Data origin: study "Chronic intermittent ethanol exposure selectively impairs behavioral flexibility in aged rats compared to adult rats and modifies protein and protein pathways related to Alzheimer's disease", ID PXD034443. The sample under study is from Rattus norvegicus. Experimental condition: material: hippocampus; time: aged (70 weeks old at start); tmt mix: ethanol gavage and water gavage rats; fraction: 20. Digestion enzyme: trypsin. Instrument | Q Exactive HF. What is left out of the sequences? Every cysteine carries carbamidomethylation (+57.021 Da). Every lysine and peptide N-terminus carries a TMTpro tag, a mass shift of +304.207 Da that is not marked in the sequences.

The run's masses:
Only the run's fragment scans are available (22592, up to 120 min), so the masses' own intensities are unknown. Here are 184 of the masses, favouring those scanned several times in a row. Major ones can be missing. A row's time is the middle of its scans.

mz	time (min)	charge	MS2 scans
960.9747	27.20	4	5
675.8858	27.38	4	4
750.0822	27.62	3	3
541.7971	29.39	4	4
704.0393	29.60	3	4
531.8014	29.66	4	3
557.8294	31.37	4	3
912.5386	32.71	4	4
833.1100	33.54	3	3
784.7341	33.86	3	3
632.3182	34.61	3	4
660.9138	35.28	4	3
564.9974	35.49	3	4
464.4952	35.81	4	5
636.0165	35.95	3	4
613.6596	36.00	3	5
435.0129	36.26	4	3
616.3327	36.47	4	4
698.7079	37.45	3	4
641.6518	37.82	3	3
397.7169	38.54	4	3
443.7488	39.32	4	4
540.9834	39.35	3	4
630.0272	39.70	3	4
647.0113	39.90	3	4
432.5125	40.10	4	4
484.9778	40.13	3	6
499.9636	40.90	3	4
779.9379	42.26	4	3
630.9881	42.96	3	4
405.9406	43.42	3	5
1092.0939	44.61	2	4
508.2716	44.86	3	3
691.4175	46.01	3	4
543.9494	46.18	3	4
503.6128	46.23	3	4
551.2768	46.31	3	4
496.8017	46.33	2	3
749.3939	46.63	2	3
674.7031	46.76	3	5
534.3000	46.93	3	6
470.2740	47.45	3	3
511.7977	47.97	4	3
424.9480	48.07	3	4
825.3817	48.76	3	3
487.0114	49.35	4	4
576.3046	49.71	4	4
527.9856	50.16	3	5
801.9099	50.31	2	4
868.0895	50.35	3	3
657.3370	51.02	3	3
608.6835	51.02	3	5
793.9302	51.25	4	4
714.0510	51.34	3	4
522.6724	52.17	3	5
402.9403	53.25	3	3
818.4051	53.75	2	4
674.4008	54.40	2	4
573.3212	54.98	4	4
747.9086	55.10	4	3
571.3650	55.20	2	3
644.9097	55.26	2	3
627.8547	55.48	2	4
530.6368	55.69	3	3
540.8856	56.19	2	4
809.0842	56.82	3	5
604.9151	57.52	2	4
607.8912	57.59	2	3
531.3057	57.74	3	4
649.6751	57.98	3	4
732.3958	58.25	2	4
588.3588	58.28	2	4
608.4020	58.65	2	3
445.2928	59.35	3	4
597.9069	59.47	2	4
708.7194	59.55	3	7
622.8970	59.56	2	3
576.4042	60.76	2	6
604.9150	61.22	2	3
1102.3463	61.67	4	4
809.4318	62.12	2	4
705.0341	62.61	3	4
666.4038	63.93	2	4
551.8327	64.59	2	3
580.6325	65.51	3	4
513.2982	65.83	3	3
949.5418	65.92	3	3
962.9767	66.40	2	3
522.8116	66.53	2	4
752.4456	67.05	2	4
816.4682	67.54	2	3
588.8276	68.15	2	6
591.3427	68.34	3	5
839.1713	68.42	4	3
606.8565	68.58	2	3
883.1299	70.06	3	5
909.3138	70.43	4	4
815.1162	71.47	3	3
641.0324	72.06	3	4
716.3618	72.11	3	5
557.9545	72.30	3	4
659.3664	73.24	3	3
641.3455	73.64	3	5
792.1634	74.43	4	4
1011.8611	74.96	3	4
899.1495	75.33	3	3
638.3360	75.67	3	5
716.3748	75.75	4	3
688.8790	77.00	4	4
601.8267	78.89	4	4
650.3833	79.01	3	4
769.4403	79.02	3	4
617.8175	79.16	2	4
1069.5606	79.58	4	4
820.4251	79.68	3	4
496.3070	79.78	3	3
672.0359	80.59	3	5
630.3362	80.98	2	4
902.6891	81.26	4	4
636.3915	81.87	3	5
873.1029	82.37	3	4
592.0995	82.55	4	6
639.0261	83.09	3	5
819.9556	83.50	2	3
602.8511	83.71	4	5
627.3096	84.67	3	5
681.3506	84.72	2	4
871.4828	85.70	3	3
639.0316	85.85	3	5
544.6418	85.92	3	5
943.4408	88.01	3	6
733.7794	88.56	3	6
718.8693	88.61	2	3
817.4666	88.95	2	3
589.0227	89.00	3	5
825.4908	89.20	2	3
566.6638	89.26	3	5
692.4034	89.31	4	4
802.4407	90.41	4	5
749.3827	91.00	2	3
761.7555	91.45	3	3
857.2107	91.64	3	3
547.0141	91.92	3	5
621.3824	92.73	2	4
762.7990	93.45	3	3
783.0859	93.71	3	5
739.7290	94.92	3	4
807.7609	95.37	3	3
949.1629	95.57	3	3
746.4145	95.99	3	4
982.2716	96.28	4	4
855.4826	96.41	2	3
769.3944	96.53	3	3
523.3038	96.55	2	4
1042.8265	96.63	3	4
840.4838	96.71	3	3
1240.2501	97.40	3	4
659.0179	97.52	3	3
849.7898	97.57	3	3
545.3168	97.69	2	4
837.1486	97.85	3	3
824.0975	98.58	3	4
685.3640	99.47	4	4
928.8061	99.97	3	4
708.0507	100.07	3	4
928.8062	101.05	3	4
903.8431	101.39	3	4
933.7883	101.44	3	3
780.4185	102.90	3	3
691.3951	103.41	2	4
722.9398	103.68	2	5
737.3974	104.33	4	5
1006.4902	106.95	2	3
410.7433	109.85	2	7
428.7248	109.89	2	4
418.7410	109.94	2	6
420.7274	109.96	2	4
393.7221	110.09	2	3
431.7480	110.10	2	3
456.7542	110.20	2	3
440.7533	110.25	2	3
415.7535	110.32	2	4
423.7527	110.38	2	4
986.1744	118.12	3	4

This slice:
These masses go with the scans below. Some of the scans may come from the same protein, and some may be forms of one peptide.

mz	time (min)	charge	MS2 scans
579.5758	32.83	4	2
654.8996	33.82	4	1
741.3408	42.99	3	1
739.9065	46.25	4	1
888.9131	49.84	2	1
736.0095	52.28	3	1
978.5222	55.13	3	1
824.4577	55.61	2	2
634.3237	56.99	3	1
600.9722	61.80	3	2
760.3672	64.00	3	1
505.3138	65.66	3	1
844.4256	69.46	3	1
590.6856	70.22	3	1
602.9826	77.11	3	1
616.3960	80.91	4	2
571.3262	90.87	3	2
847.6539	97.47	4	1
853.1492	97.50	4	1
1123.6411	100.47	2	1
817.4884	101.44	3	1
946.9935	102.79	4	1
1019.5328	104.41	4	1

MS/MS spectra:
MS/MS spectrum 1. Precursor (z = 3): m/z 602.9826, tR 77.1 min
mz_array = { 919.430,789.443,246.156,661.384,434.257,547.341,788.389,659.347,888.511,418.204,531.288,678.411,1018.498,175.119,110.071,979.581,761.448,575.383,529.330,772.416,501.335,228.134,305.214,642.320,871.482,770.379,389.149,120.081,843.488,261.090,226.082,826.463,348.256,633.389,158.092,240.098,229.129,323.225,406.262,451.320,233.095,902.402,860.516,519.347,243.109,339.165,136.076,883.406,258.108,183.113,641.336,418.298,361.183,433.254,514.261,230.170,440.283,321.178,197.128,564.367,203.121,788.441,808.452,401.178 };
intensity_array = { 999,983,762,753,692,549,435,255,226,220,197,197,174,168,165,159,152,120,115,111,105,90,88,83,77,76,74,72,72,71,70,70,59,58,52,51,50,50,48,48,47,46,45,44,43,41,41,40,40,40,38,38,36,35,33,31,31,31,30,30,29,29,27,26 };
Proposed sequence: ELNQVMEQLGDAR, probability 0.99
From: Structural maintenance of chromosomes protein 1A (Smc1a, Q9Z1M9)
Annotation:
| m/z | ion |
|---|---|
| 175.119 | y1 |
| 246.156 | y2 |
| 361.183 | y3 |
| 418.204 | y4 |
| 531.288 | y5 |
| 659.347 | y6 |
| 788.389 | y7 |
| 919.430 | y8 |
| 1018.498 | y9 |
| 434.257 | b1 |
| 547.341 | b2 |
| 661.384 | b3 |
| 789.443 | b4 |
| 888.511 | b5 |
| 158.092 | y1-NH3 |
| 229.129 | y2-NH3 |
| 401.178 | y4-NH3 |
| 514.261 | y5-NH3 |
| 641.336 | y6-H2O |
| 642.320 | y6-NH3 |
| 770.379 | y7-H2O |
| 902.402 | y8-NH3 |
| 529.330 | b2-H2O |
| 772.416 | b4-NH3 |
| 871.482 | b5-NH3 |
| 406.262 | a1 |
| 519.347 | a2 |
| 633.389 | a3 |
| 761.448 | a4 |
| 860.516 | a5 |
| 228.134 | int(LN) |
| 233.095 | int(ME-CO) |
| 240.098 | int(EQ-H2O) |
| 243.109 | int(NQ) |
| 258.108 | int(EQ) |
| 261.090 | int(ME) |
| 389.149 | int(MEQ) |
| 305.214 | cleaved tag |

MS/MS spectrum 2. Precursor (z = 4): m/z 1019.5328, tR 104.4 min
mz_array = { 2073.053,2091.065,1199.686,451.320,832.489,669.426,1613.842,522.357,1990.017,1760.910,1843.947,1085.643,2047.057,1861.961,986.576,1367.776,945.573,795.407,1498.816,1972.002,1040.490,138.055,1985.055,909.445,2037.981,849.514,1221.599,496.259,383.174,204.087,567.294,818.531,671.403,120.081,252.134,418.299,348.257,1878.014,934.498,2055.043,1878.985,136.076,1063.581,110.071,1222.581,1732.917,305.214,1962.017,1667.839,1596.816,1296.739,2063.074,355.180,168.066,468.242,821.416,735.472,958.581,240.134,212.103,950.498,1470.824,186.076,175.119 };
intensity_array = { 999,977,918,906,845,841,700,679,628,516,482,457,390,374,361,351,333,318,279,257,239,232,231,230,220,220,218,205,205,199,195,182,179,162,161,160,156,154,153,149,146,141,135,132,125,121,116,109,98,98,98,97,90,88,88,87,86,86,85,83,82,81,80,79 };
Proposed sequence: LGFINHVNPAMDFTQTPPGMLALDNMLYFAK, probability 0.99
From: Engulfment and cell motility 1 (Elmo1, G8CYZ7)
Annotation:
| m/z | ion |
|---|---|
| 451.320 | y1 |
| 522.357 | y2 |
| 669.426 | y3 |
| 832.489 | y4 |
| 945.573 | y5 |
| 1985.055 | y15 |
| 418.299 | b1 |
| 735.472 | b4 |
| 849.514 | b5 |
| 986.576 | b6 |
| 1085.643 | b7 |
| 1199.686 | b8 |
| 1296.739 | b9 |
| 1367.776 | b10 |
| 1498.816 | b11 |
| 1613.842 | b12 |
| 1760.910 | b13 |
| 1861.961 | b14 |
| 1990.017 | b15 |
| 2091.065 | b16 |
| 1596.816 | b12-NH3 |
| 1843.947 | b14-H2O |
| 1972.002 | b15-H2O |
| 2073.053 | b16-H2O |
| 958.581 | a6 |
| 1470.824 | a11 |
| 1732.917 | a13 |
| 1962.017 | a15 |
| 2063.074 | a16 |
| 212.103 | int(NP) |
| 252.134 | int(PPG) |
| 383.174 | int(PPGM) |
| 496.259 | int(PPGML) |
| 567.294 | int(PPGMLA) |
| 110.071 | imm. H |
| 120.081 | imm. F |
| 136.076 | imm. Y |
| 305.214 | cleaved tag |

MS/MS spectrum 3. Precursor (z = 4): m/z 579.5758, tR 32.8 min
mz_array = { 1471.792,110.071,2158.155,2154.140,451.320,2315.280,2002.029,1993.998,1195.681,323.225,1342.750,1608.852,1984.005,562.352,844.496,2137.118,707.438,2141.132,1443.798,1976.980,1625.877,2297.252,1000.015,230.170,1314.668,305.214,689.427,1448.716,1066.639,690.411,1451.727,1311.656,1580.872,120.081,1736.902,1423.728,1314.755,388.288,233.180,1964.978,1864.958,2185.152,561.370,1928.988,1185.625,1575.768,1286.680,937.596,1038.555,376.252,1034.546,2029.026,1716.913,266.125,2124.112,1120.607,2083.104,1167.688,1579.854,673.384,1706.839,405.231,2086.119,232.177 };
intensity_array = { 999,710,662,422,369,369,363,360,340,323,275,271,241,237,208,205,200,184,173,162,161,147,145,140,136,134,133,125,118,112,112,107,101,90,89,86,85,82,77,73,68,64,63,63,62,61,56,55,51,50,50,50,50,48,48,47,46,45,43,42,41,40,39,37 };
Proposed sequence: AEKEEFEHQQK, probability 0.99
From: Heat shock cognate 71 kDa protein (Hspa8, P63018)
Annotation:
| m/z | ion |
|---|---|
| 451.320 | y1 |
| 707.438 | y3 |
| 844.496 | y4 |
| 1120.607 | y6 |
| 376.252 | b1 |
| 937.596 | b3 |
| 1066.639 | b4 |
| 1195.681 | b5 |
| 1342.750 | b6 |
| 1471.792 | b7 |
| 1608.852 | b8 |
| 1736.902 | b9 |
| 1864.958 | b10 |
| 561.370 | y2-H2O |
| 562.352 | y2-NH3 |
| 689.427 | y3-H2O |
| 690.411 | y3-NH3 |
| 1167.688 | a5 |
| 1314.755 | a6 |
| 1443.798 | a7 |
| 2315.280 | prec |
| 266.125 | int(HQ) |
| 110.071 | imm. H |
| 120.081 | imm. F |
| 305.214 | cleaved tag |

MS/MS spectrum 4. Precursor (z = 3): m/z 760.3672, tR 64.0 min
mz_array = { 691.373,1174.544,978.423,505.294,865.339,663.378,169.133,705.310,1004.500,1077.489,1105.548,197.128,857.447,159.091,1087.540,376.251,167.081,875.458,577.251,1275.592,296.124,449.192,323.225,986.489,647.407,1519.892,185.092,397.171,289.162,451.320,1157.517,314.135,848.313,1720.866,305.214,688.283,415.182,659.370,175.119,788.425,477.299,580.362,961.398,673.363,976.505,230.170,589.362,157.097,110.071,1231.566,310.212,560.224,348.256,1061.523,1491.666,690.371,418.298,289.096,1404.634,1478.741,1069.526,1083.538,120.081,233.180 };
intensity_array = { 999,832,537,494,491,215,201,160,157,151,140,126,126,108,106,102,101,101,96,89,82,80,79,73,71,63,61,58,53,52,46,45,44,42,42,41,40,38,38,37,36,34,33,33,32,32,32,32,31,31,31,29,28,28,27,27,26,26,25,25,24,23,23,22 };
Proposed sequence: AEWPSETPVLCQQCGGR, probability 0.99
From: (E3-independent) E2 ubiquitin-conjugating enzyme (Ube2o, A0A8I6A0W6)
Annotation:
| m/z | ion |
|---|---|
| 175.119 | y1 |
| 289.162 | y3 |
| 449.192 | y4 |
| 577.251 | y5 |
| 705.310 | y6 |
| 865.339 | y7 |
| 978.423 | y8 |
| 1077.489 | y9 |
| 1174.544 | y10 |
| 1275.592 | y11 |
| 1404.634 | y12 |
| 1491.666 | y13 |
| 376.251 | b1 |
| 505.294 | b2 |
| 691.373 | b3 |
| 788.425 | b4 |
| 875.458 | b5 |
| 1004.500 | b6 |
| 1105.548 | b7 |
| 560.224 | y5-NH3 |
| 688.283 | y6-NH3 |
| 848.313 | y7-NH3 |
| 961.398 | y8-NH3 |
| 1157.517 | y10-NH3 |
| 673.363 | b3-H2O |
| 857.447 | b5-H2O |
| 986.489 | b6-H2O |
| 1087.540 | b7-H2O |
| 348.256 | a1 |
| 477.299 | a2 |
| 663.378 | a3 |
| 976.505 | a6 |
| 157.097 | int(PS-CO) |
| 167.081 | int(PS-H2O) |
| 169.133 | int(PV-CO) |
| 185.092 | int(PS) |
| 197.128 | int(PV) |
| 289.096 | int(CQ) |
| 296.124 | int(PSE-H2O) |
| 310.212 | int(PVL) |
| 314.135 | int(PSE) |
| 415.182 | int(PSET) |
| 159.091 | imm. W |
| 305.214 | cleaved tag |

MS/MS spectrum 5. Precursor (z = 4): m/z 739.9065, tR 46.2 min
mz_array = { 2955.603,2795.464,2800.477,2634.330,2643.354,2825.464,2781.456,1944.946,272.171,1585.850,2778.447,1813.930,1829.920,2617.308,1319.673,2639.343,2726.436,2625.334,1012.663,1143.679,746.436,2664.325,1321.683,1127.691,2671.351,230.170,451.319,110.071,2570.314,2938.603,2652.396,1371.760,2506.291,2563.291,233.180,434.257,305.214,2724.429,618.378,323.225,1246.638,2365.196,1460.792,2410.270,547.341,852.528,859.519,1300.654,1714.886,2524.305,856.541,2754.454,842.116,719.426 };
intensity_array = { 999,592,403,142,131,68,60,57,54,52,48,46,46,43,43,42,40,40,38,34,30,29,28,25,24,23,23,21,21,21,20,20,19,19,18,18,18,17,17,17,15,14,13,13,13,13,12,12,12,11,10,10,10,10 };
Proposed sequence: ELAQIAGRPTEDEDDKEK, probability 0.90
From: Protein phosphatase 1G (Ppm1g, F1LNI5)
Annotation:
| m/z | ion |
|---|---|
| 451.319 | y1 |
| 1012.663 | y3 |
| 1127.691 | y4 |
| 1371.760 | y6 |
| 1813.930 | y10 |
| 2410.270 | y16 |
| 434.257 | b1 |
| 547.341 | b2 |
| 618.378 | b3 |
| 746.436 | b4 |
| 859.519 | b5 |
| 1143.679 | b8 |
| 1585.850 | b12 |
| 1714.886 | b13 |
| 1829.920 | b14 |
| 1944.946 | b15 |
| 2506.291 | b17 |
| 305.214 | cleaved tag |

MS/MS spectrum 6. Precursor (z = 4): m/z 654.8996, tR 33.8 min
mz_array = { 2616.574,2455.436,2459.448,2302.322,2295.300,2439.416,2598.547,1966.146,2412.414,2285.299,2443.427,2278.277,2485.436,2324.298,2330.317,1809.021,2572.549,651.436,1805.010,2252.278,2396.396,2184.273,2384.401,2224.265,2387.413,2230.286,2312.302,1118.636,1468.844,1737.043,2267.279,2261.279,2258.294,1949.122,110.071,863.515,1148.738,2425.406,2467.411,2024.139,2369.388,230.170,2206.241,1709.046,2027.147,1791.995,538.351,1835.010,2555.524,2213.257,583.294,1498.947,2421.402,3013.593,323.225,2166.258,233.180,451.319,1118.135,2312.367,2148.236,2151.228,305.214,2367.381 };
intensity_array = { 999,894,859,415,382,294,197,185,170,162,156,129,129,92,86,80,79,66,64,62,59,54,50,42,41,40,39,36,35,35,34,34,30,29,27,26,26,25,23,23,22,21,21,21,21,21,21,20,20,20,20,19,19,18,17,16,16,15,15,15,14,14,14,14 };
Proposed sequence: KGPTRPPRPGTPDLSK, probability 0.90
From: WD repeat-containing protein 7 (Wdr7, Q9ERH3)
Annotation:
| m/z | ion |
|---|---|
| 451.319 | y1 |
| 538.351 | y2 |
| 651.436 | y3 |
| 863.515 | y5 |
| 1118.636 | y8 |
| 1468.844 | y11 |
| 1148.738 | b5 |
| 1498.947 | b8 |
| 1966.146 | b13 |
| 2166.258 | b15 |
| 1737.043 | b11-NH3 |
| 1949.122 | b13-NH3 |
| 2148.236 | b15-H2O |
| 2616.574 | prec |
| 305.214 | cleaved tag |

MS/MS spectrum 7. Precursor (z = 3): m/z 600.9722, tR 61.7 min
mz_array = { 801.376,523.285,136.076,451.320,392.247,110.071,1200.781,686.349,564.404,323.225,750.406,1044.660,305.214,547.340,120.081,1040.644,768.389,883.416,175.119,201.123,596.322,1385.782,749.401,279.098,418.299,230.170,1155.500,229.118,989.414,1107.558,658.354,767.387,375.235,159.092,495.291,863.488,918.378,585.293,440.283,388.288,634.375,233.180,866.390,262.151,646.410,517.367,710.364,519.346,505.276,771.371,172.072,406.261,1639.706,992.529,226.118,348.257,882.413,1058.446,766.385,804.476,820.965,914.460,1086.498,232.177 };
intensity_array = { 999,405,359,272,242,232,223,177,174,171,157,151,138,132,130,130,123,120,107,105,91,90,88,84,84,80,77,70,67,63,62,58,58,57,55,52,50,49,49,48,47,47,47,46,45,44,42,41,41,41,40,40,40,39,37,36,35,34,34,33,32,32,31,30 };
Proposed sequence: IEVPGDDWHCLR, probability 0.90
From: FHF complex subunit HOOK-interacting protein 1B (Fhip1b, Q66H54)
Annotation:
| m/z | ion |
|---|---|
| 175.119 | y1 |
| 585.293 | y4 |
| 771.371 | y5 |
| 1058.446 | y8 |
| 1155.500 | y9 |
| 418.299 | b1 |
| 547.340 | b2 |
| 646.410 | b3 |
| 519.346 | a2 |
| 110.071 | imm. H |
| 159.092 | imm. W |
| 305.214 | cleaved tag |

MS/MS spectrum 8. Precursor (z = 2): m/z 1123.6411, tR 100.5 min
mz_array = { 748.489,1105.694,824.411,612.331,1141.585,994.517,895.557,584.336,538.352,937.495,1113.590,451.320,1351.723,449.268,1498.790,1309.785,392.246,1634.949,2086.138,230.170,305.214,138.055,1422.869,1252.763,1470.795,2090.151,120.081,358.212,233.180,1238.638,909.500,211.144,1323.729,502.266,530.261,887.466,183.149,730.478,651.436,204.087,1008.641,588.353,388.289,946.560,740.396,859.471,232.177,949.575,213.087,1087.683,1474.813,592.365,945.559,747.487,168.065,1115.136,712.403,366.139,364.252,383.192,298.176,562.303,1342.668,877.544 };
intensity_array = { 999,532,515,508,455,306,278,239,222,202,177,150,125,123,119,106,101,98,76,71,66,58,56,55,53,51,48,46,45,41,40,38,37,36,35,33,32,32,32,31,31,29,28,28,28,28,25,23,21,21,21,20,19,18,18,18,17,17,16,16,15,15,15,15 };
Proposed sequence: SGYPDIGFPLFPLSK, probability 0.99
From: (E3-independent) E2 ubiquitin-conjugating enzyme (Ube2o, A0A8I6A0W6)
Annotation:
| m/z | ion |
|---|---|
| 451.320 | y1 |
| 538.352 | y2 |
| 651.436 | y3 |
| 748.489 | y4 |
| 895.557 | y5 |
| 1008.641 | y6 |
| 1105.694 | y7 |
| 1252.763 | y8 |
| 1309.785 | y9 |
| 1422.869 | y10 |
| 1634.949 | y12 |
| 392.246 | b1 |
| 449.268 | b2 |
| 612.331 | b3 |
| 824.411 | b5 |
| 937.495 | b6 |
| 994.517 | b7 |
| 1141.585 | b8 |
| 1238.638 | b9 |
| 1351.723 | b10 |
| 1498.790 | b11 |
| 730.478 | y4-H2O |
| 877.544 | y5-H2O |
| 1087.683 | y7-H2O |
| 364.252 | a1 |
| 584.336 | a3 |
| 909.500 | a6 |
| 1113.590 | a8 |
| 1323.729 | a10 |
| 1470.795 | a11 |
| 1115.136 | prec-NH3²⁺ |
| 183.149 | int(PL-CO) |
| 211.144 | int(PL) |
| 213.087 | int(PD) |
| 298.176 | int(PLS) |
| 358.212 | int(FPL) |
| 383.192 | int(PDIG) |
| 530.261 | int(PDIGF) |
| 120.081 | imm. F |
| 305.214 | cleaved tag |

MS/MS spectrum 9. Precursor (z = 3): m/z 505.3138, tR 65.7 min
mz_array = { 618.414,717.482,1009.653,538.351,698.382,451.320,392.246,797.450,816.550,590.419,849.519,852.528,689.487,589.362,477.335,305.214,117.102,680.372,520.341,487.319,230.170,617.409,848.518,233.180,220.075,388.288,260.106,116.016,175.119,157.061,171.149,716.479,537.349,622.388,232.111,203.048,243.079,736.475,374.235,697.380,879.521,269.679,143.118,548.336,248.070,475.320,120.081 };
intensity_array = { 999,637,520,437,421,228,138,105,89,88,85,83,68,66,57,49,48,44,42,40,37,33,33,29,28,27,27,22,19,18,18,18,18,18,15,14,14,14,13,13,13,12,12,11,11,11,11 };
Proposed sequence: SLLVVCSK, probability 0.99
From: WD repeat-containing protein 7 (Wdr7, Q9ERH3)
Annotation:
| m/z | ion |
|---|---|
| 451.320 | y1 |
| 538.351 | y2 |
| 269.679 | y2²⁺ |
| 698.382 | y3 |
| 797.450 | y4 |
| 392.246 | b1 |
| 618.414 | b3 |
| 717.482 | b4 |
| 816.550 | b5 |
| 520.341 | y2-H2O |
| 680.372 | y3-H2O |
| 487.319 | b2-H2O |
| 477.335 | a2 |
| 590.419 | a3 |
| 689.487 | a4 |
| 220.075 | int(CS-CO) |
| 232.111 | int(VC-CO) |
| 248.070 | int(CS) |
| 260.106 | int(VC) |
| 305.214 | cleaved tag |

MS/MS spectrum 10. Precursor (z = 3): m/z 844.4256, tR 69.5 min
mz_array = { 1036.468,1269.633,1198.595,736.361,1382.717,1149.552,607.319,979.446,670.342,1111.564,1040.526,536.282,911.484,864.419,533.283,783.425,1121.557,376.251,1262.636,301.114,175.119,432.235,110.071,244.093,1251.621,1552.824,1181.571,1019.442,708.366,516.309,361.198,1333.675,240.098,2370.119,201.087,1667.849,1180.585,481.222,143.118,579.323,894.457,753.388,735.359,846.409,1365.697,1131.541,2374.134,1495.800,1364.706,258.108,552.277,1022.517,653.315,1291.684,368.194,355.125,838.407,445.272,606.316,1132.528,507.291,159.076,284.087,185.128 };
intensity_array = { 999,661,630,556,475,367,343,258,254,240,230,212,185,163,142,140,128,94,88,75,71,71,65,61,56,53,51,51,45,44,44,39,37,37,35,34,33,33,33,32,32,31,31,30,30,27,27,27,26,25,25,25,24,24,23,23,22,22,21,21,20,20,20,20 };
Proposed sequence: ACAEQDGILASAEQLHTAWR, probability 0.99
From: Hyaluronan and proteoglycan link protein 4 (Hapln4, A0ABK0LGA2)
Annotation:
| m/z | ion |
|---|---|
| 175.119 | y1 |
| 361.198 | y2 |
| 432.235 | y3 |
| 533.283 | y4 |
| 670.342 | y5 |
| 783.425 | y6 |
| 911.484 | y7 |
| 1040.526 | y8 |
| 1111.564 | y9 |
| 1198.595 | y10 |
| 1269.633 | y11 |
| 1382.717 | y12 |
| 1495.800 | y13 |
| 1552.824 | y14 |
| 1667.849 | y15 |
| 376.251 | b1 |
| 536.282 | b2 |
| 607.319 | b3 |
| 736.361 | b4 |
| 864.419 | b5 |
| 979.446 | b6 |
| 1036.468 | b7 |
| 1149.552 | b8 |
| 1262.636 | b9 |
| 1333.675 | b10 |
| 653.315 | y5-NH3 |
| 894.457 | y7-NH3 |
| 1022.517 | y8-H2O |
| 1180.585 | y10-H2O |
| 1181.571 | y10-NH3 |
| 1251.621 | y11-H2O |
| 1364.706 | y12-H2O |
| 1365.697 | y12-NH3 |
| 846.409 | b5-H2O |
| 1019.442 | b7-NH3 |
| 1131.541 | b8-H2O |
| 1132.528 | b8-NH3 |
| 579.323 | a3 |
| 708.366 | a4 |
| 1121.557 | a8 |
| 159.076 | int(AS) |
| 185.128 | int(LA) |
| 201.087 | int(AE) |
| 240.098 | int(EQ-H2O) |
| 244.093 | int(QD) |
| 258.108 | int(EQ) |
| 301.114 | int(QDG) |
| 110.071 | imm. H |

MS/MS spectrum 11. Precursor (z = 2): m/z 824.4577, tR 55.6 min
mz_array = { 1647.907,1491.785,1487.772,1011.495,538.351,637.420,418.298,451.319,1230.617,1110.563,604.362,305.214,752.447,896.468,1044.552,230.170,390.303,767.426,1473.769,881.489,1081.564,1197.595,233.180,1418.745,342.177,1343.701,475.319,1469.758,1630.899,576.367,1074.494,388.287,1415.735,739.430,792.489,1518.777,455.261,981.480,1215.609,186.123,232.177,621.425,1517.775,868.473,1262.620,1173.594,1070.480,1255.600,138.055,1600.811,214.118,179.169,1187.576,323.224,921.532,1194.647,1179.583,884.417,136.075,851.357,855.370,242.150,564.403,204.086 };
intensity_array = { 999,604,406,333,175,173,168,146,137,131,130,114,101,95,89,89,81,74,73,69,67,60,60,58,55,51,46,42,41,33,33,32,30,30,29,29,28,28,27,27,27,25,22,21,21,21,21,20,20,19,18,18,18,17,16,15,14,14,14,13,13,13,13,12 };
Proposed sequence: LGEYEDVSK, probability 0.99
From: Tubulin-folding cofactor B (Tbcb, Q1RP74)
Annotation:
| m/z | ion |
|---|---|
| 451.319 | y1 |
| 538.351 | y2 |
| 637.420 | y3 |
| 752.447 | y4 |
| 881.489 | y5 |
| 1044.552 | y6 |
| 1173.594 | y7 |
| 1230.617 | y8 |
| 418.298 | b1 |
| 475.319 | b2 |
| 604.362 | b3 |
| 767.426 | b4 |
| 896.468 | b5 |
| 1011.495 | b6 |
| 1110.563 | b7 |
| 1197.595 | b8 |
| 1179.583 | b8-H2O |
| 390.303 | a1 |
| 576.367 | a3 |
| 739.430 | a4 |
| 868.473 | a5 |
| 1647.907 | prec |
| 136.075 | imm. Y |
| 305.214 | cleaved tag |

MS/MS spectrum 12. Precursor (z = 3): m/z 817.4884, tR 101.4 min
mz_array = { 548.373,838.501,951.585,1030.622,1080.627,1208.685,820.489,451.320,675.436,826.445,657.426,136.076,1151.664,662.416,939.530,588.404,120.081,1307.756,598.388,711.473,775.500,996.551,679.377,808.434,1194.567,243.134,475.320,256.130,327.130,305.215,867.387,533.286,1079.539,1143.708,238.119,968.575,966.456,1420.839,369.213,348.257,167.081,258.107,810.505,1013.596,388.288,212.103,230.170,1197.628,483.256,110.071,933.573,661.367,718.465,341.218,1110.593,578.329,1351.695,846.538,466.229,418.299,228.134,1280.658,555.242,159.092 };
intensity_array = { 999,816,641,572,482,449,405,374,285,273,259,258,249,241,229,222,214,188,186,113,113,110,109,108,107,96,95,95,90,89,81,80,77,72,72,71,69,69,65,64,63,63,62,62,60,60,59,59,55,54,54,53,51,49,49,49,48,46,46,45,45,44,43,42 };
Proposed sequence: GLISYLEAGVLPSALNPK, probability 0.99
From: Mitochondrial dynamics protein MID51 (Mief1, Q5XIS8)
Annotation:
| m/z | ion |
|---|---|
| 451.320 | y1 |
| 548.373 | y2 |
| 662.416 | y3 |
| 775.500 | y4 |
| 846.538 | y5 |
| 933.573 | y6 |
| 1030.622 | y7 |
| 1143.708 | y8 |
| 475.320 | b2 |
| 588.404 | b3 |
| 675.436 | b4 |
| 838.501 | b5 |
| 951.585 | b6 |
| 1080.627 | b7 |
| 1151.664 | b8 |
| 1208.685 | b9 |
| 1307.756 | b10 |
| 1420.839 | b11 |
| 1013.596 | y7-NH3 |
| 657.426 | b4-H2O |
| 820.489 | b5-H2O |
| 810.505 | a5 |
| 212.103 | int(NP) |
| 228.134 | int(LN) |
| 238.119 | int(PSA-H2O) |
| 243.134 | int(LE) |
| 256.130 | int(PSA) |
| 258.107 | int(EAG) |
| 341.218 | int(AGVL) |
| 369.213 | int(LPSA) |
| 483.256 | int(PSALN) |
| 136.076 | imm. Y |
| 305.215 | cleaved tag |

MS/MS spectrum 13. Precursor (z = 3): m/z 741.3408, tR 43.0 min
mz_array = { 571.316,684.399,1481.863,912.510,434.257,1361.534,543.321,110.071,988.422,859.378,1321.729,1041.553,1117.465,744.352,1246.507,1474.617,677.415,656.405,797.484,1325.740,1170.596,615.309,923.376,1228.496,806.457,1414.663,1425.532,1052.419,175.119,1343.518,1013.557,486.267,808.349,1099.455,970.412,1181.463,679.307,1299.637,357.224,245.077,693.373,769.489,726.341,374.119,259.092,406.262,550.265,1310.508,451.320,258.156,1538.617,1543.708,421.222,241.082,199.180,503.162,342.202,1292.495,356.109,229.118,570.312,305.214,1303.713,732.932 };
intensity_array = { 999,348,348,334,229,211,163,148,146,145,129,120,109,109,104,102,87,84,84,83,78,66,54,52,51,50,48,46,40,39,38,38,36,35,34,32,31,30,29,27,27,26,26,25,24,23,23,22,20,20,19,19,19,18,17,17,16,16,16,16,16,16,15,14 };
Proposed sequence: EHLLDEEEDEEEVM(+15.99)R, probability 0.99
From: WD repeat-containing protein 7 (Wdr7, Q9ERH3)
Annotation:
| m/z | ion |
|---|---|
| 175.119 | y1 |
| 421.222 | y3 |
| 550.265 | y4 |
| 679.307 | y5 |
| 808.349 | y6 |
| 923.376 | y7 |
| 1052.419 | y8 |
| 1181.463 | y9 |
| 1310.508 | y10 |
| 1425.532 | y11 |
| 1538.617 | y12 |
| 434.257 | b1 |
| 571.316 | b2 |
| 684.399 | b3 |
| 797.484 | b4 |
| 912.510 | b5 |
| 1041.553 | b6 |
| 1170.596 | b7 |
| 1299.637 | b8 |
| 1414.663 | b9 |
| 1543.708 | b10 |
| 258.156 | y2-CH4SO |
| 357.224 | y3-CH4SO |
| 486.267 | y4-CH4SO |
| 615.309 | y5-CH4SO |
| 744.352 | y6-CH4SO |
| 859.378 | y7-CH4SO |
| 988.422 | y8-CH4SO |
| 1117.465 | y9-CH4SO |
| 1246.507 | y10-CH4SO |
| 1292.495 | y10-H2O |
| 1361.534 | y11-CH4SO |
| 1474.617 | y12-CH4SO |
| 406.262 | a1 |
| 543.321 | a2 |
| 656.405 | a3 |
| 769.489 | a4 |
| 1013.557 | a6 |
| 229.118 | int(LD) |
| 241.082 | int(EE-H2O) |
| 245.077 | int(DE) |
| 259.092 | int(EE) |
| 342.202 | int(LLD) |
| 356.109 | int(DEE-H2O) |
| 374.119 | int(DEE) |
| 503.162 | int(DEEE) |
| 110.071 | imm. H |
| 305.214 | cleaved tag |

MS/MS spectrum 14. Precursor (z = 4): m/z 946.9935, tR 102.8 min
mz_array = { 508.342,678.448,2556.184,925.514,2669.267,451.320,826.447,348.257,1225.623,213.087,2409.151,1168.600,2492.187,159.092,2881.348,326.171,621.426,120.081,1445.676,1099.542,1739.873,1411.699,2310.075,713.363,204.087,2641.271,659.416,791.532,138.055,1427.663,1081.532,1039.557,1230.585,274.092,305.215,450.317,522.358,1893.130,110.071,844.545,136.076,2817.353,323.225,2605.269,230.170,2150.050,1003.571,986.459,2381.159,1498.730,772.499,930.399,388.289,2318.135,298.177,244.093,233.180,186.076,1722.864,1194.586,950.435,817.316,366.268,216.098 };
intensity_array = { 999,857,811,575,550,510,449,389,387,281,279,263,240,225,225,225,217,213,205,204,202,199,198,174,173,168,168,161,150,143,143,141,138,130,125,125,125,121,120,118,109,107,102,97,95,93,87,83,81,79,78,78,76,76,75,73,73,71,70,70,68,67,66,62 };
Proposed sequence: TCFLVNEGWSQLAAMHCVM(+15.99)LPDLLGLGK, probability 0.85; alternatively TCFLVNEGWSQLAAM(+15.99)HCVMLPDLLGLGK, probability 0.10
From: WD repeat-containing protein 7 (Wdr7, Q9ERH3)
Annotation under the best match:
| m/z | ion |
|---|---|
| 451.320 | y1 |
| 508.342 | y2 |
| 621.426 | y3 |
| 678.448 | y4 |
| 791.532 | y5 |
| 713.363 | b3 |
| 826.447 | b4 |
| 925.514 | b5 |
| 1039.557 | b6 |
| 1168.600 | b7 |
| 1225.623 | b8 |
| 1411.699 | b9 |
| 1498.730 | b10 |
| 1739.873 | b12 |
| 2150.050 | b16 |
| 2310.075 | b17 |
| 2409.151 | b18 |
| 2556.184 | b19 |
| 2669.267 | b20 |
| 2881.348 | b22 |
| 1722.864 | b12-NH3 |
| 2492.187 | b19-CH4SO |
| 2605.269 | b20-CH4SO |
| 2817.353 | b22-CH4SO |
| 2381.159 | a18 |
| 2641.271 | a20 |
| 213.087 | int(PD) |
| 216.098 | int(SQ) |
| 244.093 | int(NE) |
| 326.171 | int(LPD) |
| 110.071 | imm. H |
| 120.081 | imm. F |
| 159.092 | imm. W |
| 305.215 | cleaved tag |

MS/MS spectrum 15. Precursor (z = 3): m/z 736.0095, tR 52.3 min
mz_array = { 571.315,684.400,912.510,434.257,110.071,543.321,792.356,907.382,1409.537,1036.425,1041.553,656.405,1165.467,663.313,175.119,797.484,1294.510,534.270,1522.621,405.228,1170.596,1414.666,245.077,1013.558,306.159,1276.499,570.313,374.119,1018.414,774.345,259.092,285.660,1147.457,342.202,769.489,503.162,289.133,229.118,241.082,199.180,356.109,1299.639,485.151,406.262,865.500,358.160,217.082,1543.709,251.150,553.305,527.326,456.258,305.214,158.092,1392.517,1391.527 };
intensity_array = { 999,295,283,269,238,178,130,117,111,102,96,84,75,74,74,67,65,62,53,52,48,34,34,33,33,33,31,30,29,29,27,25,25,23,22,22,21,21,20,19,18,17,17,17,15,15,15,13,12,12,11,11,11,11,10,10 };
Against scan 13, the neutral mass is about 15.99 Da lighter. Shared peaks include that scan's b4, b5, b6, b7, b8, b9, b10 and y1. Shifted by that mass: that scan's y3 to 405.228, y4 to 534.270, y5 to 663.313, y6 to 792.356, y7 to 907.382.
Proposed sequence: EHLLDEEEDEEEVMR, probability 0.99
From: WD repeat-containing protein 7 (Wdr7, Q9ERH3)
Annotation:
| m/z | ion |
|---|---|
| 175.119 | y1 |
| 306.159 | y2 |
| 405.228 | y3 |
| 534.270 | y4 |
| 663.313 | y5 |
| 792.356 | y6 |
| 907.382 | y7 |
| 1036.425 | y8 |
| 1165.467 | y9 |
| 1294.510 | y10 |
| 1409.537 | y11 |
| 1522.621 | y12 |
| 434.257 | b1 |
| 571.315 | b2 |
| 684.400 | b3 |
| 797.484 | b4 |
| 912.510 | b5 |
| 1041.553 | b6 |
| 1170.596 | b7 |
| 1299.639 | b8 |
| 1414.666 | b9 |
| 1543.709 | b10 |
| 158.092 | y1-NH3 |
| 289.133 | y2-NH3 |
| 774.345 | y6-H2O |
| 1018.414 | y8-H2O |
| 1147.457 | y9-H2O |
| 1276.499 | y10-H2O |
| 1391.527 | y11-H2O |
| 1392.517 | y11-NH3 |
| 553.305 | b2-H2O |
| 406.262 | a1 |
| 543.321 | a2 |
| 656.405 | a3 |
| 769.489 | a4 |
| 1013.558 | a6 |
| 217.082 | int(DE-CO) |
| 229.118 | int(LD) |
| 241.082 | int(EE-H2O) |
| 245.077 | int(DE) |
| 251.150 | int(HL) |
| 259.092 | int(EE) |
| 342.202 | int(LLD) |
| 356.109 | int(DEE-H2O) |
| 358.160 | int(LDE) |
| 374.119 | int(DEE) |
| 503.162 | int(DEEE) |
| 110.071 | imm. H |
| 305.214 | cleaved tag |

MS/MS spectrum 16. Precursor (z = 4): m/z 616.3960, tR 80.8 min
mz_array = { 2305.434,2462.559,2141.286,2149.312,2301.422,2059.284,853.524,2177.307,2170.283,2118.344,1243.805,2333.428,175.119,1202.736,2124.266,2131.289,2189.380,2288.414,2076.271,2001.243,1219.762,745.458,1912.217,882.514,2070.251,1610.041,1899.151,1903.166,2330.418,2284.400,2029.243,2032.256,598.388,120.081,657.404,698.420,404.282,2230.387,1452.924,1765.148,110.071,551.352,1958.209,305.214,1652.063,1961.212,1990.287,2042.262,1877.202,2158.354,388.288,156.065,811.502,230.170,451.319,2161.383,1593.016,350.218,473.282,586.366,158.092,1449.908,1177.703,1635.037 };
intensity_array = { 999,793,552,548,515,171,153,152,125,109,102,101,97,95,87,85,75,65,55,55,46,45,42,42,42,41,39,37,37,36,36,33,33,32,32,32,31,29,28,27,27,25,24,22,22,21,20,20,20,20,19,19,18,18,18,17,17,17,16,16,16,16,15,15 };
Proposed sequence: VFFLKPLRPVALAGAVR, probability 0.99
From: Hyaluronan and proteoglycan link protein 4 (Hapln4, A0ABK0LGA2)
Annotation:
| m/z | ion |
|---|---|
| 175.119 | y1 |
| 473.282 | y5 |
| 586.366 | y6 |
| 657.404 | y7 |
| 853.524 | y9 |
| 1219.762 | y12 |
| 1652.063 | y13 |
| 1765.148 | y14 |
| 1912.217 | y15 |
| 2059.284 | y16 |
| 404.282 | b1 |
| 551.352 | b2 |
| 698.420 | b3 |
| 811.502 | b4 |
| 1243.805 | b5 |
| 1610.041 | b8 |
| 1877.202 | b11 |
| 1990.287 | b12 |
| 2118.344 | b14 |
| 2189.380 | b15 |
| 158.092 | y1-NH3 |
| 1202.736 | y12-NH3 |
| 1635.037 | y13-NH3 |
| 2042.262 | y16-NH3 |
| 1593.016 | b8-NH3 |
| 2161.383 | a15 |
| 2462.559 | prec |
| 120.081 | imm. F |
| 305.214 | cleaved tag |

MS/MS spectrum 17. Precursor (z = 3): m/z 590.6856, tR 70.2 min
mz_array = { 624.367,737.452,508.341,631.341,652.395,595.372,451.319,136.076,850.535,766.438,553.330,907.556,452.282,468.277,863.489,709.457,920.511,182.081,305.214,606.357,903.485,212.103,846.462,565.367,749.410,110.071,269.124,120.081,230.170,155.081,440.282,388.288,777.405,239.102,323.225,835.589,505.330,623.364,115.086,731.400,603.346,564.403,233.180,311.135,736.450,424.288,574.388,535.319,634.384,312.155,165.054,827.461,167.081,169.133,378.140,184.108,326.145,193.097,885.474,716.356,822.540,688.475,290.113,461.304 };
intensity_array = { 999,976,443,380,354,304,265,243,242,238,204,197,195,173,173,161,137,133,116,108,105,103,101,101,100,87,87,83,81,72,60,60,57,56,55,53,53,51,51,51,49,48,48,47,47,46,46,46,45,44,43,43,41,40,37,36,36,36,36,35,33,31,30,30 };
Proposed sequence: FTAIIGPNGSGK, probability 0.99
From: Structural maintenance of chromosomes protein 1A (Smc1a, Q9Z1M9)
Annotation:
| m/z | ion |
|---|---|
| 451.319 | y1 |
| 508.341 | y2 |
| 595.372 | y3 |
| 652.395 | y4 |
| 766.438 | y5 |
| 863.489 | y6 |
| 920.511 | y7 |
| 452.282 | b1 |
| 553.330 | b2 |
| 624.367 | b3 |
| 737.452 | b4 |
| 850.535 | b5 |
| 907.556 | b6 |
| 634.384 | y4-H2O |
| 749.410 | y5-NH3 |
| 846.462 | y6-NH3 |
| 903.485 | y7-NH3 |
| 535.319 | b2-H2O |
| 606.357 | b3-H2O |
| 424.288 | a1 |
| 709.457 | a4 |
| 822.540 | a5 |
| 155.081 | int(GP) |
| 184.108 | int(PN-CO) |
| 212.103 | int(PN) |
| 269.124 | int(GPN) |
| 326.145 | int(GPNG) |
| 120.081 | imm. F |
| 305.214 | cleaved tag |

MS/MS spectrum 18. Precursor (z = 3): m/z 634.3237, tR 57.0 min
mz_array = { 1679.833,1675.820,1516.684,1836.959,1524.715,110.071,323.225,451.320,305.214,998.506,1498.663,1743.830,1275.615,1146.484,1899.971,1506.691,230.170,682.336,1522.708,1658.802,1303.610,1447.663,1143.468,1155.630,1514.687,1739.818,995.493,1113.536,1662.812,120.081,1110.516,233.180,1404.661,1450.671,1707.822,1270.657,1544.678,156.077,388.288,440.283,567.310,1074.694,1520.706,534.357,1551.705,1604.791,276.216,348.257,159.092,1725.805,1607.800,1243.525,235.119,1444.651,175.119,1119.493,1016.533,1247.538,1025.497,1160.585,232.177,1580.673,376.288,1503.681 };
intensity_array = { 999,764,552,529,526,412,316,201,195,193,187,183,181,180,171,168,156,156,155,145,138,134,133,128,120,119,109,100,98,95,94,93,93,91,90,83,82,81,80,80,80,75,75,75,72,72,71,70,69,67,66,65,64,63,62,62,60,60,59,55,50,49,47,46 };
Proposed sequence: no reliable match

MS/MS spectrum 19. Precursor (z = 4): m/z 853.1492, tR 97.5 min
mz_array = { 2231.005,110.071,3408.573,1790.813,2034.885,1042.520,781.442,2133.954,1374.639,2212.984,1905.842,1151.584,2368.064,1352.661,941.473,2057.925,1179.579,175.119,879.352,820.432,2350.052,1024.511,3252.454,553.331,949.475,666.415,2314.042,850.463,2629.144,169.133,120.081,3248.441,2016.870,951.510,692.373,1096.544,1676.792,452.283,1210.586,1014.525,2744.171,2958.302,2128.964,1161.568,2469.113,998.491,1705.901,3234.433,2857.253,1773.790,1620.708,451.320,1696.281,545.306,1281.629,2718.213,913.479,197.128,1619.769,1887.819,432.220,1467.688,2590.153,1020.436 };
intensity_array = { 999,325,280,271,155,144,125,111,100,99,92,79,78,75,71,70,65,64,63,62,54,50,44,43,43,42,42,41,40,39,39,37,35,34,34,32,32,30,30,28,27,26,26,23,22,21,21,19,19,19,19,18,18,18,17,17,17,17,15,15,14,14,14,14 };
Proposed sequence: FTLDCTHPVEDGIMDAANFEQFLQER + a sodium ion in place of a proton (+21.982 Da) (site open), probability 0.90
From: Large ribosomal subunit protein eL22 (Rpl22, P47198)
Annotation:
| m/z | ion |
|---|---|
| 175.119 | y1 |
| 432.220 | y3 |
| 545.306 | y4 |
| 692.373 | y5 |
| 820.432 | y6 |
| 949.475 | y7 |
| 1096.544 | y8 |
| 1210.586 | y9 |
| 1281.629 | y10 |
| 1352.661 | y11 |
| 1620.708 | y13 |
| 1790.813 | y15 |
| 1905.842 | y16 |
| 2034.885 | y17 |
| 2133.954 | y18 |
| 2231.005 | y19 |
| 2368.064 | y20 |
| 2469.113 | y21 |
| 2629.144 | y22 |
| 2744.171 | y23 |
| 2857.253 | y24 |
| 2958.302 | y25 |
| 452.283 | b1 |
| 553.331 | b2 |
| 666.415 | b3 |
| 781.442 | b4 |
| 941.473 | b5 |
| 1042.520 | b6 |
| 1179.579 | b7 |
| 1619.769 | b11 |
| 1676.792 | b12 |
| 2057.925 | b15 |
| 2128.964 | b16 |
| 2314.042 | b18 |
| 2590.153 | b20 |
| 2718.213 | b21 |
| 1773.790 | y15-NH3 |
| 1887.819 | y16-H2O |
| 2016.870 | y17-H2O |
| 2212.984 | y19-H2O |
| 2350.052 | y20-H2O |
| 1024.511 | b6-H2O |
| 1161.568 | b7-H2O |
| 913.479 | a5 |
| 1014.525 | a6 |
| 1151.584 | a7 |
| 169.133 | int(PV-CO) |
| 197.128 | int(PV) |
| 110.071 | imm. H |
| 120.081 | imm. F |

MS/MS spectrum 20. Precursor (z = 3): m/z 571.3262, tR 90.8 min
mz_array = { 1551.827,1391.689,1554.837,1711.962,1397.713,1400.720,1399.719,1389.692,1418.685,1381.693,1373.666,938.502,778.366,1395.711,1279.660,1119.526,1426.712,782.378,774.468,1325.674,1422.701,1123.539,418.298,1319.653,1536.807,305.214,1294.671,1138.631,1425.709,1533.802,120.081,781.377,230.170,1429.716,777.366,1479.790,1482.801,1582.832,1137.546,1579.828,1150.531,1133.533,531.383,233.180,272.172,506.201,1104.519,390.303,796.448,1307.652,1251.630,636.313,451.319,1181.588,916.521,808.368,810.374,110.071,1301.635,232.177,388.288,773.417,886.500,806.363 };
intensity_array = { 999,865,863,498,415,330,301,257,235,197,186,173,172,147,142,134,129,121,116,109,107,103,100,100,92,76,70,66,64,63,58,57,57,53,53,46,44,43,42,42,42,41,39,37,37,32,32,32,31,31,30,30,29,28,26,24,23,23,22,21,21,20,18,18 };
Proposed sequence: none found

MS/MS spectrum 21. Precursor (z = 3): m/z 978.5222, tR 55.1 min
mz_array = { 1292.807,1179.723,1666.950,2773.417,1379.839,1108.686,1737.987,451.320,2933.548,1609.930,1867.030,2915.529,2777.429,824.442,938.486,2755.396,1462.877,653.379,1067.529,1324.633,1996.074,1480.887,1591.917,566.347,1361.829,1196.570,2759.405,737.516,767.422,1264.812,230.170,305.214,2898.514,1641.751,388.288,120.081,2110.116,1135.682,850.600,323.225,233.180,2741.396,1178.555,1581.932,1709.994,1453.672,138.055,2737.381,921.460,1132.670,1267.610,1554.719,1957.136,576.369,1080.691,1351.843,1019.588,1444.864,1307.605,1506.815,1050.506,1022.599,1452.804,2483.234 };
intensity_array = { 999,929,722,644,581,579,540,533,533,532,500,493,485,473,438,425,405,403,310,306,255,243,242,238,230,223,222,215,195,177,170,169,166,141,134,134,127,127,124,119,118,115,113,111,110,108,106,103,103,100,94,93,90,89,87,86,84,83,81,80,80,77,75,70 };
Proposed sequence: KLEEALSTEGAEENGNSDK, probability 0.99
From: Protein phosphatase 1G (Ppm1g, F1LNI5)
Annotation:
| m/z | ion |
|---|---|
| 451.320 | y1 |
| 566.347 | y2 |
| 653.379 | y3 |
| 767.422 | y4 |
| 824.442 | y5 |
| 938.486 | y6 |
| 1067.529 | y7 |
| 1196.570 | y8 |
| 1267.610 | y9 |
| 1324.633 | y10 |
| 1453.672 | y11 |
| 1554.719 | y12 |
| 1641.751 | y13 |
| 737.516 | b1 |
| 850.600 | b2 |
| 1108.686 | b4 |
| 1179.723 | b5 |
| 1292.807 | b6 |
| 1379.839 | b7 |
| 1480.887 | b8 |
| 1609.930 | b9 |
| 1666.950 | b10 |
| 1737.987 | b11 |
| 1867.030 | b12 |
| 1996.074 | b13 |
| 2110.116 | b14 |
| 2483.234 | b18 |
| 921.460 | y6-NH3 |
| 1050.506 | y7-NH3 |
| 1178.555 | y8-H2O |
| 1307.605 | y10-NH3 |
| 1361.829 | b7-H2O |
| 1462.877 | b8-H2O |
| 1591.917 | b9-H2O |
| 1080.691 | a4 |
| 1264.812 | a6 |
| 1351.843 | a7 |
| 1581.932 | a9 |
| 1709.994 | a11 |
| 2933.548 | prec |
| 305.214 | cleaved tag |

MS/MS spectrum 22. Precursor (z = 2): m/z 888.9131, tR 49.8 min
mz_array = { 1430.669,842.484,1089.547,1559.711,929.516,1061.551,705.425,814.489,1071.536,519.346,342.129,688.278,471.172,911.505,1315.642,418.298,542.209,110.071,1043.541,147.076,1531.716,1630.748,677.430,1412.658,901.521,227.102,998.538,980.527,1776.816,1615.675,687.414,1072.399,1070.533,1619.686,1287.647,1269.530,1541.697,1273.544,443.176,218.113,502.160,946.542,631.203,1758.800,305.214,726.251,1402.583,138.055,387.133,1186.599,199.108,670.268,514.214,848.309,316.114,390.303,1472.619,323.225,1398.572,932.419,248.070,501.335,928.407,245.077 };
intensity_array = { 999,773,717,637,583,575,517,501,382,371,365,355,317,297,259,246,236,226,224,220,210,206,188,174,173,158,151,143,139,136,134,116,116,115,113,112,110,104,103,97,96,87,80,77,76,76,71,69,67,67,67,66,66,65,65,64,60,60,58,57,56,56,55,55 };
Proposed sequence: LTWHSCPEDEAQ, probability 0.99
From: Chromobox 3 (Cbx3, Q5RJK5)
Annotation:
| m/z | ion |
|---|---|
| 147.076 | y1 |
| 218.113 | y2 |
| 688.278 | y6 |
| 848.309 | y7 |
| 1072.399 | y9 |
| 418.298 | b1 |
| 519.346 | b2 |
| 705.425 | b3 |
| 842.484 | b4 |
| 929.516 | b5 |
| 1089.547 | b6 |
| 1186.599 | b7 |
| 1315.642 | b8 |
| 1430.669 | b9 |
| 1559.711 | b10 |
| 1630.748 | b11 |
| 670.268 | y6-H2O |
| 501.335 | b2-H2O |
| 687.414 | b3-H2O |
| 911.505 | b5-H2O |
| 1071.536 | b6-H2O |
| 1412.658 | b9-H2O |
| 1541.697 | b10-H2O |
| 390.303 | a1 |
| 677.430 | a3 |
| 814.489 | a4 |
| 901.521 | a5 |
| 1061.551 | a6 |
| 1287.647 | a8 |
| 1531.716 | a10 |
| 1776.816 | prec |
| 199.108 | int(PE-CO) |
| 227.102 | int(PE) |
| 245.077 | int(ED) |
| 248.070 | int(SC) |
| 316.114 | int(DEA) |
| 342.129 | int(PED) |
| 387.133 | int(CPE) |
| 471.172 | int(PEDE) |
| 502.160 | int(CPED) |
| 542.209 | int(PEDEA) |
| 110.071 | imm. H |
| 305.214 | cleaved tag |

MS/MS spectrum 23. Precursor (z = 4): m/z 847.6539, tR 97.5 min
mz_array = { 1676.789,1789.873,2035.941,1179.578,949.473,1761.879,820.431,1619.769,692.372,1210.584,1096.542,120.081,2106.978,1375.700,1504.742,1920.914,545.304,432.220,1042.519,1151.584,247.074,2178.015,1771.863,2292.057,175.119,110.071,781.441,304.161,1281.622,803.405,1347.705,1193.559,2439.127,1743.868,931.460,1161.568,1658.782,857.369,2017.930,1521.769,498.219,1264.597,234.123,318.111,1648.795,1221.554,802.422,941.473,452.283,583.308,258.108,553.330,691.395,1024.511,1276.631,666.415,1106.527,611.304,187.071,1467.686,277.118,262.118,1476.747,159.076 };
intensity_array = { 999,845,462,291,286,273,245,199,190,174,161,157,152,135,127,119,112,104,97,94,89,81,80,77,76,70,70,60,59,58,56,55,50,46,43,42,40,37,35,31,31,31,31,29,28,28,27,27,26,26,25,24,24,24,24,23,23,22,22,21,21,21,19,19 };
Compared with scan 19, the neutral mass is about 21.98 Da lighter. The peaks in common include scan 19's y3, y4, y5, y6, y7, y8, y9 and y10. Moved by the same mass: scan 19's b15 to 2035.941, b16 to 2106.978, b18 to 2292.057.
Proposed sequence: FTLDCTHPVEDGIMDAANFEQFLQER, probability 0.99
From: Large ribosomal subunit protein eL22 (Rpl22, P47198)
Annotation:
| m/z | ion |
|---|---|
| 175.119 | y1 |
| 304.161 | y2 |
| 432.220 | y3 |
| 545.304 | y4 |
| 692.372 | y5 |
| 820.431 | y6 |
| 949.473 | y7 |
| 1096.542 | y8 |
| 1210.584 | y9 |
| 1281.622 | y10 |
| 1467.686 | y12 |
| 452.283 | b1 |
| 553.330 | b2 |
| 666.415 | b3 |
| 781.441 | b4 |
| 941.473 | b5 |
| 1042.519 | b6 |
| 1179.578 | b7 |
| 1276.631 | b8 |
| 1375.700 | b9 |
| 1504.742 | b10 |
| 1619.769 | b11 |
| 1676.789 | b12 |
| 1789.873 | b13 |
| 1920.914 | b14 |
| 2035.941 | b15 |
| 2106.978 | b16 |
| 2178.015 | b17 |
| 2292.057 | b18 |
| 2439.127 | b19 |
| 802.422 | y6-H2O |
| 803.405 | y6-NH3 |
| 931.460 | y7-H2O |
| 1193.559 | y9-NH3 |
| 1264.597 | y10-NH3 |
| 1024.511 | b6-H2O |
| 1161.568 | b7-H2O |
| 1658.782 | b12-H2O |
| 1771.863 | b13-H2O |
| 2017.930 | b15-H2O |
| 1151.584 | a7 |
| 1347.705 | a9 |
| 1476.747 | a10 |
| 1648.795 | a12 |
| 1761.879 | a13 |
| 159.076 | int(DA-CO) |
| 187.071 | int(DA) |
| 234.123 | int(NF-CO) |
| 247.074 | int(MD) |
| 258.108 | int(EQ) |
| 262.118 | int(NF) |
| 277.118 | int(FE) |
| 318.111 | int(MDA) |
| 498.219 | int(PVEDG) |
| 611.304 | int(PVEDGI) |
| 110.071 | imm. H |
| 120.081 | imm. F |

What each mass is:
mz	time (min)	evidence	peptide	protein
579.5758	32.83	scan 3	AEKEEFEHQQK	Hspa8
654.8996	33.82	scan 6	KGPTRPPRPGTPDLSK	Wdr7
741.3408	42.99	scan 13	EHLLDEEEDEEEVM(+15.99)R	Wdr7
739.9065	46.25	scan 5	ELAQIAGRPTEDEDDKEK	Ppm1g
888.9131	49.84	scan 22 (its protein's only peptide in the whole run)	LTWHSCPEDEAQ	Cbx3 (rests on one peptide)
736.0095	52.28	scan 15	EHLLDEEEDEEEVMR	Wdr7
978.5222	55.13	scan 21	KLEEALSTEGAEENGNSDK	Ppm1g
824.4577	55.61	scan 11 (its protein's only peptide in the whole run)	LGEYEDVSK	Tbcb (rests on one peptide)
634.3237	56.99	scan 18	not assigned	-
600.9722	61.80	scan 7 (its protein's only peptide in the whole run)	IEVPGDDWHCLR	Fhip1b (rests on one peptide)
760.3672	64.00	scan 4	AEWPSETPVLCQQCGGR	Ube2o
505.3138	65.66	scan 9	SLLVVCSK	Wdr7
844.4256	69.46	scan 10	ACAEQDGILASAEQLHTAWR	Hapln4
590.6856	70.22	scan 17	FTAIIGPNGSGK	Smc1a
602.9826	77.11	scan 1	ELNQVMEQLGDAR	Smc1a
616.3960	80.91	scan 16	VFFLKPLRPVALAGAVR	Hapln4
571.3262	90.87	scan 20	not assigned	-
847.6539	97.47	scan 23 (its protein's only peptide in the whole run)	FTLDCTHPVEDGIMDAANFEQFLQER	Rpl22 (rests on one peptide)
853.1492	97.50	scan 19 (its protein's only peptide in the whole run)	FTLDCTHPVEDGIMDAANFEQFLQER and a sodium ion in place of a proton (+21.982 Da), position not fixed by the fragments	Rpl22 (rests on one peptide)
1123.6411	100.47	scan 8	SGYPDIGFPLFPLSK	Ube2o
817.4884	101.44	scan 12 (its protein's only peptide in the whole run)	GLISYLEAGVLPSALNPK	Mief1 (rests on one peptide)
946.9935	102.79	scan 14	TCFLVNEGWSQLAAMHCVM(+15.99)LPDLLGLGK (site uncertain)	Wdr7
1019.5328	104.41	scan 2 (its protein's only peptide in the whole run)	LGFINHVNPAMDFTQTPPGMLALDNMLYFAK	Elmo1 (rests on one peptide)

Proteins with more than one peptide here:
- Scans 1 and 17: 2 peptides of Structural maintenance of chromosomes protein 1A (Smc1a, Q9Z1M9). These scans cover residues 27-38 and 476-488 of its 1233 residues.
- Scans 4 and 8: 2 peptides of (E3-independent) E2 ubiquitin-conjugating enzyme (Ube2o, A0A8I6A0W6). These scans cover residues 900-916 and 1248-1262 of its 1291 residues.
- Scans 5 and 21: 2 peptides of Protein phosphatase 1G (Ppm1g, F1LNI5). These scans cover residues 113-130 and 518-536 of its 542 residues.
- Scans 6, 9, 13, 14 and 15: 4 peptides of WD repeat-containing protein 7 (Wdr7, Q9ERH3). These scans cover residues 229-236, 756-770, 916-931 and 974-1001 of its 1488 residues.
- Scans 10 and 16: 2 peptides of Hyaluronan and proteoglycan link protein 4 (Hapln4, A0ABK0LGA2). These scans cover residues 294-313 and 382-398 of its 509 residues.